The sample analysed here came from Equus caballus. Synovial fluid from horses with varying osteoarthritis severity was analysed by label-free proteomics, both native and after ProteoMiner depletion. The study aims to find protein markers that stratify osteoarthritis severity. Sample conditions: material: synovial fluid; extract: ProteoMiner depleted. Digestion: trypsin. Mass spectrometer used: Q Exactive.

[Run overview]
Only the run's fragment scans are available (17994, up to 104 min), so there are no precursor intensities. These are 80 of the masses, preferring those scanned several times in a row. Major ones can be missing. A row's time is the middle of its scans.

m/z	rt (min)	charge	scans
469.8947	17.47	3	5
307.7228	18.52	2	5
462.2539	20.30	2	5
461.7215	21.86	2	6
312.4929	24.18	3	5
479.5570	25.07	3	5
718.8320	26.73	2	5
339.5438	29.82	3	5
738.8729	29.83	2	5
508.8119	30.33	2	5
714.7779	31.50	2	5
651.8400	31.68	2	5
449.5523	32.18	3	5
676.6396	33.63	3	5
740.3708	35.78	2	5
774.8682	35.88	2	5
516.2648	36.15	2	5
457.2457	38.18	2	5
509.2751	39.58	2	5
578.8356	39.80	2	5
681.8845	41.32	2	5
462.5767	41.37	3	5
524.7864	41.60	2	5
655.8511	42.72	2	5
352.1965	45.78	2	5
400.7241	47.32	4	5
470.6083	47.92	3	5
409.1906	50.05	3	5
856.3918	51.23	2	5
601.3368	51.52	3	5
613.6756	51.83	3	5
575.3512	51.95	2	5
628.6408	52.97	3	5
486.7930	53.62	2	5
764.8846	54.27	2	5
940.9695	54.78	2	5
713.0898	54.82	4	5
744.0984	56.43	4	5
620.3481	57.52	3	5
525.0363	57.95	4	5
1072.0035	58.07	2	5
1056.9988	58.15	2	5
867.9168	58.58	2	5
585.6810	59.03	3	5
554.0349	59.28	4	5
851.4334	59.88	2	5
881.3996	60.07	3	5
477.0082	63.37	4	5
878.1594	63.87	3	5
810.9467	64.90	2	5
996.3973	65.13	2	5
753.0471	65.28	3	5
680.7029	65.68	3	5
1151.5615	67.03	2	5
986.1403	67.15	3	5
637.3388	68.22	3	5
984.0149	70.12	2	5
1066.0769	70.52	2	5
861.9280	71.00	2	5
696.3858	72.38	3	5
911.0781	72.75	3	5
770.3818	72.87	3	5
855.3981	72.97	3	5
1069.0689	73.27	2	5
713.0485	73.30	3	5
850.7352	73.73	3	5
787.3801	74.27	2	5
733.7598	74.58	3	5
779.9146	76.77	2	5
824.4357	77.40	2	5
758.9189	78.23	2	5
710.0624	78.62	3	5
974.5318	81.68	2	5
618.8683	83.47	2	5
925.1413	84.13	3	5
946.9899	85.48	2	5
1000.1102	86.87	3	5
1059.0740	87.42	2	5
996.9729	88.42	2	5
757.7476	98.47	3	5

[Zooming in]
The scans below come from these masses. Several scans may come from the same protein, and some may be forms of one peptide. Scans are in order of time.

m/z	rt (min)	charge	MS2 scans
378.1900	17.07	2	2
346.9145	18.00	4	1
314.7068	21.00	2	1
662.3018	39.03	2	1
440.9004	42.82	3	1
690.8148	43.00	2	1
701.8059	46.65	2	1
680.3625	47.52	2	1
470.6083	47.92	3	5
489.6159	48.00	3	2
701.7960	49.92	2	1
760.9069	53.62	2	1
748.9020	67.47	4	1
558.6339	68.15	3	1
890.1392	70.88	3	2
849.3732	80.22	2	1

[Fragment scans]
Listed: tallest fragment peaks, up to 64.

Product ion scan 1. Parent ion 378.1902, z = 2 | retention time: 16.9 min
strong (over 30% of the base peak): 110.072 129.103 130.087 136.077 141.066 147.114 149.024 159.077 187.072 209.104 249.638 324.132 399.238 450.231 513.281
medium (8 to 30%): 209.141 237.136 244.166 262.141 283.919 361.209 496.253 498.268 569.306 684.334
Putative IDs: {"ADAHVDK": "near certain, 99%"}
Matched peaks: 147.114 -> y1; 262.141 -> y2; 361.209 -> y3; 498.268 -> y4; 249.638 -> y4^2+; 569.306 -> y5; 684.334 -> y6; 187.072 -> b2; 129.103 -> y1-H2O; 130.087 -> y1-NH3; 159.077 -> a2; 209.104 -> int. AH; 209.141 -> int. HV-CO; 237.136 -> int. HV; 324.132 -> int. DAH; 110.072 -> immonium H

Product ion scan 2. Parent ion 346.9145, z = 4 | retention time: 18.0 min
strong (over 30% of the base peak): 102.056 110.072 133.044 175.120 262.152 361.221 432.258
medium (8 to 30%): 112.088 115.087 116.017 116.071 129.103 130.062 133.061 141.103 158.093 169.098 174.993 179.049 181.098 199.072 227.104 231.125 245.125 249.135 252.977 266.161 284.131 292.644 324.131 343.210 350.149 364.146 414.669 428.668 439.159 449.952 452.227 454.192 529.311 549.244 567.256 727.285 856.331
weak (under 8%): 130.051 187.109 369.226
Putative IDs: {"KHGEDC(+57.02)EPAVSR": "near certain, 99%"}
Matched peaks: 175.120 -> y1; 262.152 -> y2; 361.221 -> y3; 432.258 -> y4; 529.311 -> y5; 266.161 -> b2; 452.227 -> b4; 567.256 -> b5; 284.131 -> b5^2+; 727.285 -> b6; 364.146 -> b6^2+; 856.331 -> b7; 428.668 -> b7^2+; 158.093 -> y1-NH3; 245.125 -> y2-NH3; 343.210 -> y3-H2O; 249.135 -> b2-NH3; 549.244 -> b5-H2O; 141.103 -> int. PA-CO; 169.098 -> int. PA; 187.109 -> int. VS; 227.104 -> int. EP; 324.131 -> int. HGE; 439.159 -> int. HGED; 102.056 -> immonium E; 110.072 -> immonium H; 112.088 -> immonium R-NH3; 133.044 -> immonium C(cam)

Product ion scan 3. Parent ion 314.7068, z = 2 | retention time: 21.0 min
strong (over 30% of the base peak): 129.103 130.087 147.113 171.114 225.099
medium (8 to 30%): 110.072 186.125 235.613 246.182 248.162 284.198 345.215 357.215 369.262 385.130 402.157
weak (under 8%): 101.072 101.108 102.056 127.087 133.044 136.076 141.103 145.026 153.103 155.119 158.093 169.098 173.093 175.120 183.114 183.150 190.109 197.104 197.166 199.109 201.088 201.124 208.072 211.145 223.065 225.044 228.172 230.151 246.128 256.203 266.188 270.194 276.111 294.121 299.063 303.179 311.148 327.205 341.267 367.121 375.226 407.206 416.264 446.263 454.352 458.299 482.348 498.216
Putative IDs: unassigned

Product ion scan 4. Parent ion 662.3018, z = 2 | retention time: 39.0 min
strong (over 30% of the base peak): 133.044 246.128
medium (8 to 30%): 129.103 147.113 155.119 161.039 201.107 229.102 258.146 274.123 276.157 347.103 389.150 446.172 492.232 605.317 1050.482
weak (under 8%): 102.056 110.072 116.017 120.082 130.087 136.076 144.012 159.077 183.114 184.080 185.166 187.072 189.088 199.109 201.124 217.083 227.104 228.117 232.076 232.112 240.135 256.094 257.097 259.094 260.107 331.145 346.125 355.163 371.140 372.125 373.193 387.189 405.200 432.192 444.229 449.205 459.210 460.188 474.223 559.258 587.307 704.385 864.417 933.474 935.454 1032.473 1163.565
Putative IDs: {"C(+57.02)LDAC(+57.02)VISEEK": "near certain, 99%"}
Matched peaks: 147.113 -> y1; 276.157 -> y2; 405.200 -> y3; 492.232 -> y4; 605.317 -> y5; 704.385 -> y6; 864.417 -> y7; 935.454 -> y8; 1050.482 -> y9; 1163.565 -> y10; 274.123 -> b2; 389.150 -> b3; 460.188 -> b4; 129.103 -> y1-H2O; 130.087 -> y1-NH3; 258.146 -> y2-H2O; 387.189 -> y3-H2O; 474.223 -> y4-H2O; 587.307 -> y5-H2O; 1032.473 -> y9-H2O; 371.140 -> b3-H2O; 133.044 -> a1; 246.128 -> a2; 432.192 -> a4; 159.077 -> int. DA-CO; 183.114 -> int. IS-H2O; 187.072 -> int. DA; 189.088 -> int. SE-CO; 201.124 -> int. IS; 217.083 -> int. SE; 232.076 -> int. AC(+57.02); 232.112 -> int. C(+57.02)V-CO; 259.094 -> int. EE; 260.107 -> int. C(+57.02)V; 331.145 -> int. AC(+57.02)V; 346.125 -> int. SEE; 347.103 -> int. DAC(+57.02); 373.193 -> int. C(+57.02)VI; 444.229 -> int. AC(+57.02)VI; 446.172 -> int. DAC(+57.02)V; 459.210 -> int. ISEE; 102.056 -> immonium E

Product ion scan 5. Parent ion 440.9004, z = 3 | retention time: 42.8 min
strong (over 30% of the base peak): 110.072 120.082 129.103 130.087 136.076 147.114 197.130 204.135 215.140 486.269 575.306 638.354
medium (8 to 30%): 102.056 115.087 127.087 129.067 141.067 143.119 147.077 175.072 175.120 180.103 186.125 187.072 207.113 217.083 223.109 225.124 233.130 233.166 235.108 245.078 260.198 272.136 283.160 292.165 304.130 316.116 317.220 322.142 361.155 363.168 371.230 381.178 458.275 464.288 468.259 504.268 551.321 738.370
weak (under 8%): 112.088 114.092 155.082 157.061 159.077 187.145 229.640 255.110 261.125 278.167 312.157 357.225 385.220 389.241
Putative IDs: {"N(+0.98)RLTPYADELK": "near certain, 99%"}
Matched peaks: 147.114 -> y1; 260.198 -> y2; 389.241 -> y3; 504.268 -> y4; 575.306 -> y5; 738.370 -> y6; 272.136 -> b2; 385.220 -> b3; 486.269 -> b4; 292.165 -> b5^2+; 129.103 -> y1-H2O; 130.087 -> y1-NH3; 371.230 -> y3-H2O; 255.110 -> b2-NH3; 468.259 -> b4-H2O; 283.160 -> b5-H2O^2+; 357.225 -> a3; 458.275 -> a4; 316.116 -> int. ADE; 102.056 -> immonium E; 112.088 -> immonium R-NH3; 136.076 -> immonium Y

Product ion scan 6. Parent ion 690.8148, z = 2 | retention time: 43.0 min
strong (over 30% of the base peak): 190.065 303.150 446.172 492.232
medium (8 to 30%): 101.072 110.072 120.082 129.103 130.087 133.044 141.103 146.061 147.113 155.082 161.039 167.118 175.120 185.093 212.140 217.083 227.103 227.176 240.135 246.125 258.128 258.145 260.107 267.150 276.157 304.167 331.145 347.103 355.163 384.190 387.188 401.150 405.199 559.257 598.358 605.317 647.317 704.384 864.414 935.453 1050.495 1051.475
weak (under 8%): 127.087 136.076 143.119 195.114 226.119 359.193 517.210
Against scan 4, this peptide measures about 57.03 Da heavier. Recurring here: scan 4's y1, y2, y3, y4, y5, y6, y7 and y8. Moved by the same mass: that scan's b2 to 331.145, b3 to 446.172, b4 to 517.210.
Putative IDs: {"(+57.02)-C(+57.02)LDAC(+57.02)VISEEK": "likely, 70%"}
Matched peaks: 147.113 -> y1; 276.157 -> y2; 405.199 -> y3; 492.232 -> y4; 605.317 -> y5; 704.384 -> y6; 864.414 -> y7; 935.453 -> y8; 331.145 -> b2; 446.172 -> b3; 517.210 -> b4; 129.103 -> y1-H2O; 130.087 -> y1-NH3; 258.145 -> y2-H2O; 387.188 -> y3-H2O; 190.065 -> a1; 303.150 -> a2; 217.083 -> int. SE; 260.107 -> int. C(+57.02)V; 347.103 -> int. DAC(+57.02); 133.044 -> immonium C(cam)

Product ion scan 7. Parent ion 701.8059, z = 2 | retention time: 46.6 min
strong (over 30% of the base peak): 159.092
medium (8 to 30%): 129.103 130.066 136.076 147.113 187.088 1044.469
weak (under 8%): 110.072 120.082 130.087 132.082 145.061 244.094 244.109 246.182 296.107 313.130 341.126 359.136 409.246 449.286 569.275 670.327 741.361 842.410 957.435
Putative IDs: {"DGWSDTATC(+57.02)YVK": "near certain, 99%"}
Matched peaks: 147.113 -> y1; 246.182 -> y2; 409.246 -> y3; 569.275 -> y4; 670.327 -> y5; 741.361 -> y6; 842.410 -> y7; 957.435 -> y8; 1044.469 -> y9; 359.136 -> b3; 129.103 -> y1-H2O; 130.087 -> y1-NH3; 341.126 -> b3-H2O; 145.061 -> a2; 244.109 -> int. GW; 136.076 -> immonium Y; 159.092 -> immonium W

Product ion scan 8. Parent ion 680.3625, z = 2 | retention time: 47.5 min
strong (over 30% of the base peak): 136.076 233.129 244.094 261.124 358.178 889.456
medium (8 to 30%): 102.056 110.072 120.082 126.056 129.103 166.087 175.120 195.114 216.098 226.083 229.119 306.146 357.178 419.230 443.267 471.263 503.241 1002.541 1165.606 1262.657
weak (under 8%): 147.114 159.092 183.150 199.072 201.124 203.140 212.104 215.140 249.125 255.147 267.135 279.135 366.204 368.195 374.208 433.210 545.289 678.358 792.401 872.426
Putative IDs: {"PPYIPNGVYSPR": "near certain, 99%"}
Matched peaks: 175.120 -> y1; 678.358 -> y6; 792.401 -> y7; 889.456 -> y8; 1002.541 -> y9; 1165.606 -> y10; 1262.657 -> y11; 195.114 -> b2; 358.178 -> b3; 471.263 -> b4; 255.147 -> y2-NH3; 872.426 -> y8-NH3; 443.267 -> a4; 212.104 -> int. PN; 233.129 -> int. PY-CO; 261.124 -> int. PY; 368.195 -> int. PNGV; 374.208 -> int. PYI; 136.076 -> immonium Y

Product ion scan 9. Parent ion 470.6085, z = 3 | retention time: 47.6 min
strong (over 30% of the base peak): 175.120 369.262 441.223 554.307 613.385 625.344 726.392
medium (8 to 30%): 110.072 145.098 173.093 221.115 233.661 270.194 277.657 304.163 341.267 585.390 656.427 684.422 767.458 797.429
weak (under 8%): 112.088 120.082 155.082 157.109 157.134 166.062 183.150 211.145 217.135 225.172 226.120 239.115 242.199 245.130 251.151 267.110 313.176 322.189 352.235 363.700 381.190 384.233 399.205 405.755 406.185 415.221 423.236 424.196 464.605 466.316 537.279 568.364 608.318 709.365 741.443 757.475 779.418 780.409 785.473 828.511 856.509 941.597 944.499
Putative IDs: {"RLVPFATALHER": "near certain, 99%"}
Matched peaks: 175.120 -> y1; 304.163 -> y2; 441.223 -> y3; 221.115 -> y3^2+; 554.307 -> y4; 277.657 -> y4^2+; 625.344 -> y5; 313.176 -> y5^2+; 726.392 -> y6; 363.700 -> y6^2+; 797.429 -> y7; 944.499 -> y8; 270.194 -> b2; 369.262 -> b3; 466.316 -> b4; 233.661 -> b4^2+; 613.385 -> b5; 684.422 -> b6; 785.473 -> b7; 856.509 -> b8; 157.109 -> y1-H2O; 424.196 -> y3-NH3; 537.279 -> y4-NH3; 608.318 -> y5-NH3; 709.365 -> y6-NH3; 779.418 -> y7-H2O; 780.409 -> y7-NH3; 352.235 -> b3-NH3; 767.458 -> b7-H2O; 384.233 -> b7-H2O^2+; 242.199 -> a2; 341.267 -> a3; 585.390 -> a5; 656.427 -> a6; 757.475 -> a7; 828.511 -> a8; 464.605 -> precursor-H2O^3+; 145.098 -> int. AT-CO; 155.082 -> int. AT-H2O; 173.093 -> int. AT; 217.135 -> int. PF-CO; 239.115 -> int. HE-CO; 245.130 -> int. PF; 251.151 -> int. LH; 267.110 -> int. HE; 322.189 -> int. ALH; 423.236 -> int. TALH; 110.072 -> immonium H; 112.088 -> immonium R-NH3; 120.082 -> immonium F

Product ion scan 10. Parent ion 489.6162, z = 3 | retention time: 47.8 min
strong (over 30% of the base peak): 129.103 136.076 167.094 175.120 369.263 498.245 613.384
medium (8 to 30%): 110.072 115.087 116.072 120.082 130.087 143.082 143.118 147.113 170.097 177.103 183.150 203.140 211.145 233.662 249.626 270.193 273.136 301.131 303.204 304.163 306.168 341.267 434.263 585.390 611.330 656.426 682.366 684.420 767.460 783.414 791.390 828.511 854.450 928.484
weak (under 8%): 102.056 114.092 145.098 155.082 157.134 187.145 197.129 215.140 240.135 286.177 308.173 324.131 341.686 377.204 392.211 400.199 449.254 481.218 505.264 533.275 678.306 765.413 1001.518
Compared with scan 9, the neutral mass is about 57.02 Da heavier. Recurring here: that scan's b2, b3, b4^2+, b5, b6, y1 and y2. Shifted by that mass, divided by the ion's charge: that scan's y3 to 498.245, y3^2+ to 249.626, y4 to 611.330, y4^2+ to 306.168, y5 to 682.366.
Putative IDs: {"RLVPFATALH(+57.02)ER": "very likely, 90%"}
Matched peaks: 175.120 -> y1; 304.163 -> y2; 498.245 -> y3; 249.626 -> y3^2+; 611.330 -> y4; 306.168 -> y4^2+; 682.366 -> y5; 341.686 -> y5^2+; 783.414 -> y6; 392.211 -> y6^2+; 854.450 -> y7; 1001.518 -> y8; 270.193 -> b2; 369.263 -> b3; 233.662 -> b4^2+; 613.384 -> b5; 684.420 -> b6; 481.218 -> y3-NH3; 767.460 -> b7-H2O; 341.267 -> a3; 585.390 -> a5; 656.426 -> a6; 197.129 -> int. VP; 286.177 -> int. TAL; 308.173 -> int. LH(+57.02); 324.131 -> int. H(+57.02)E; 102.056 -> immonium E; 110.072 -> immonium H; 120.082 -> immonium F

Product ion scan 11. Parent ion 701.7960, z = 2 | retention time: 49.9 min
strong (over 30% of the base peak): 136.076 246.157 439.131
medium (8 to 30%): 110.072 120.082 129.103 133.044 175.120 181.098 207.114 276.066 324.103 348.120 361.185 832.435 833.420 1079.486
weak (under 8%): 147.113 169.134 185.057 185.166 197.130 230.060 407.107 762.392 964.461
Putative IDs: {"YC(+57.02)DMPVFEN(+0.98)AR": "near certain, 99%"}
Matched peaks: 175.120 -> y1; 246.157 -> y2; 361.185 -> y3; 833.420 -> y7; 964.461 -> y8; 1079.486 -> y9; 324.103 -> b2; 439.131 -> b3; 169.134 -> int. PV-CO; 197.130 -> int. PV; 276.066 -> int. C(+57.02)D; 407.107 -> int. C(+57.02)DM; 120.082 -> immonium F; 133.044 -> immonium C(cam); 136.076 -> immonium Y

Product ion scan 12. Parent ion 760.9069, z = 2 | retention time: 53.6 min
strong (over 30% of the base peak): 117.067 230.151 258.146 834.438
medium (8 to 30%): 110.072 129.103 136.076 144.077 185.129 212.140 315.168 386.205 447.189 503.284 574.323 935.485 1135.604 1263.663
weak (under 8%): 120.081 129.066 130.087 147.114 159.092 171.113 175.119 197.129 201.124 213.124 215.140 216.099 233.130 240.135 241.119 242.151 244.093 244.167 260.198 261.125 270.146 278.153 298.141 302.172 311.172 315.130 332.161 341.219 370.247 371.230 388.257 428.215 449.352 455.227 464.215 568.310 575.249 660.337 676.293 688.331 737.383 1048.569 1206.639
Putative IDs: {"(+57.02)-SLGASLTPYADQLK": "toss-up, 60%"}
Matched peaks: 147.114 -> y1; 260.198 -> y2; 388.257 -> y3; 503.284 -> y4; 574.323 -> y5; 737.383 -> y6; 834.438 -> y7; 935.485 -> y8; 1048.569 -> y9; 1135.604 -> y10; 568.310 -> y10^2+; 1206.639 -> y11; 1263.663 -> y12; 258.146 -> b2; 315.168 -> b3; 386.205 -> b4; 129.103 -> y1-H2O; 130.087 -> y1-NH3; 370.247 -> y3-H2O; 371.230 -> y3-NH3; 240.135 -> b2-H2O; 455.227 -> b5-H2O; 117.067 -> a1; 230.151 -> a2; 129.066 -> int. GA; 171.113 -> int. LG; 197.129 -> int. LT-H2O; 201.124 -> int. SL; 215.140 -> int. LT; 216.099 -> int. GAS; 233.130 -> int. PY-CO; 242.151 -> int. QL; 244.093 -> int. DQ; 261.125 -> int. PY; 302.172 -> int. SLT; 315.130 -> int. ADQ; 332.161 -> int. PYA; 428.215 -> int. ADQL; 447.189 -> int. PYAD; 575.249 -> int. PYADQ; 688.331 -> int. PYADQL; 136.076 -> immonium Y

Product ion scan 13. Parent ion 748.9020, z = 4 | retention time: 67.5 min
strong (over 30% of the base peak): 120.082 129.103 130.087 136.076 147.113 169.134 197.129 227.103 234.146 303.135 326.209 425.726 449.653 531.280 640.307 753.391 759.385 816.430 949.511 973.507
Putative IDs: {"APRADELPVVSNLILDRNPYLDPEASK": "very likely, 90%"}
Matched peaks: 147.113 -> y1; 234.146 -> y2; 531.280 -> y5; 759.385 -> y7; 640.307 -> b6; 753.391 -> b7; 425.726 -> b8^2+; 949.511 -> b9; 129.103 -> y1-H2O; 130.087 -> y1-NH3; 169.134 -> int. PV-CO; 197.129 -> int. PV; 227.103 -> int. PE; 136.076 -> immonium Y

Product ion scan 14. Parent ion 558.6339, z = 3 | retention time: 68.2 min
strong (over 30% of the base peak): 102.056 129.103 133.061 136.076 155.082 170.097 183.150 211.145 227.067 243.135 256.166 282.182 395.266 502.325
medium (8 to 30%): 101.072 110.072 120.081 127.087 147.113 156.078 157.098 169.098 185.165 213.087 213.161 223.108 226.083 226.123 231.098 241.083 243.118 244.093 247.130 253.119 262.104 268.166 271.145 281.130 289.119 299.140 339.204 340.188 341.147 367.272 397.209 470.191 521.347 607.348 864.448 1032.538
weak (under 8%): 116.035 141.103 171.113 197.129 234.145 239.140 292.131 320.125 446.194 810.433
Putative IDs: {"PLALPDQEPALGPLEN": "near certain, 99%"}
Matched peaks: 133.061 -> y1; 262.104 -> y2; 810.433 -> y8; 211.145 -> b2; 282.182 -> b3; 395.266 -> b4; 607.348 -> b6; 864.448 -> b8; 1032.538 -> b10; 116.035 -> y1-NH3; 244.093 -> y2-H2O; 183.150 -> a2; 367.272 -> a4; 268.166 -> int. LGP; 339.204 -> int. PALG; 340.188 -> int. PLE; 341.147 -> int. PDQ; 397.209 -> int. ALPD; 470.191 -> int. PDQE; 101.072 -> immonium Q; 102.056 -> immonium E

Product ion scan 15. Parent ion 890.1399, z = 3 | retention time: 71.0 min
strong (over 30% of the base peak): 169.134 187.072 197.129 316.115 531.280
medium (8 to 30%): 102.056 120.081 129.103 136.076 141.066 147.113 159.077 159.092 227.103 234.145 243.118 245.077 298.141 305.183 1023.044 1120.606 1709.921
Compared with scan 13, this peptide measures about 324.18 Da lighter. Recurring here: scan 13's y1, y2 and y5.
Putative IDs: {"ADELPVVSNLILDRNPYLDPEASK": "very likely, 90%"}
Matched peaks: 147.113 -> y1; 234.145 -> y2; 305.183 -> y3; 531.280 -> y5; 1120.606 -> y20^2+; 187.072 -> b2; 316.115 -> b3; 129.103 -> y1-H2O; 159.077 -> a2; 169.134 -> int. PV-CO; 197.129 -> int. PV; 227.103 -> int. PE; 245.077 -> int. DE; 298.141 -> int. PEA; 102.056 -> immonium E; 136.076 -> immonium Y

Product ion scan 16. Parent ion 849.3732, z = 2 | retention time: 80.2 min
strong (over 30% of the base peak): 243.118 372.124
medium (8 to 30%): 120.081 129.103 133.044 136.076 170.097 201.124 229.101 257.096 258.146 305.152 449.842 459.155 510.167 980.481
Putative IDs: {"C(+39.99)LDSC(+57.02)VISLEMMEK": "toss-up, 40%"}
Matched peaks: 980.481 -> y8; 257.096 -> b2; 372.124 -> b3; 459.155 -> b4; 129.103 -> y1-H2O; 258.146 -> y2-H2O; 229.101 -> a2; 133.044 -> immonium C(cam)

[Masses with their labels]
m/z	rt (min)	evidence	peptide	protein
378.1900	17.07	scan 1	ADAHVDK	hrg
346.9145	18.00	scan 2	KHGEDC(+57.02)EPAVSR	hrg
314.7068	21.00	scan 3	unlabelled	-
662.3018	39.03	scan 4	C(+57.02)LDAC(+57.02)VISEEK	CFH
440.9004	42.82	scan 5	N(+0.98)RLTPYADELK	APOA4
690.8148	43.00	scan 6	(+57.02)-C(+57.02)LDAC(+57.02)VISEEK (uncertain)	CFH, if the peptide is right
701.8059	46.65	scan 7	DGWSDTATC(+57.02)YVK	a variant or close relative of CFH
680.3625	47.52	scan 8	PPYIPNGVYSPR	CFH
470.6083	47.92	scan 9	RLVPFATALHER	APOA4
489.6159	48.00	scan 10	RLVPFATALH(+57.02)ER	APOA4
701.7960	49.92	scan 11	YC(+57.02)DMPVFEN(+0.98)AR	CFH
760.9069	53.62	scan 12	(+57.02)-SLGASLTPYADQLK (uncertain)	APOA4, if the peptide is right
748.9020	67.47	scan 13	APRADELPVVSNLILDRNPYLDPEASK	CD14
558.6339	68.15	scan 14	PLALPDQEPALGPLEN	APOA4
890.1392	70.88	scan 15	ADELPVVSNLILDRNPYLDPEASK	CD14
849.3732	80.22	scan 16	C(+39.99)LDSC(+57.02)VISLEMMEK (only a guess)	a variant or close relative of CFH, if the peptide is right

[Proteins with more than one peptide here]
- Scans 1 and 2: 2 peptides of Histidine-rich glycoprotein (hrg, A0A915VF08). These scans cover residues 57-63 and 87-98 of its 509 residues.
- Scans 4, 7, 8 and 11: 4 peptides of Complement factor H (CFH, F7E3H8) or of its close relatives. Scans 6 and 16 may belong here too.
- Scans 5, 9, 10 and 14: 3 peptides of Apolipoprotein A-IV (APOA4, A0A5F5PEE6). These scans cover residues 79-90, 199-209 and 366-381 of its 381 residues. Scan 12 may belong here too.
- Scans 13 and 15: 2 peptides of Monocyte differentiation antigen CD14 (CD14, Q9TTT3). These scans cover residues 308-334 of its 369 residues.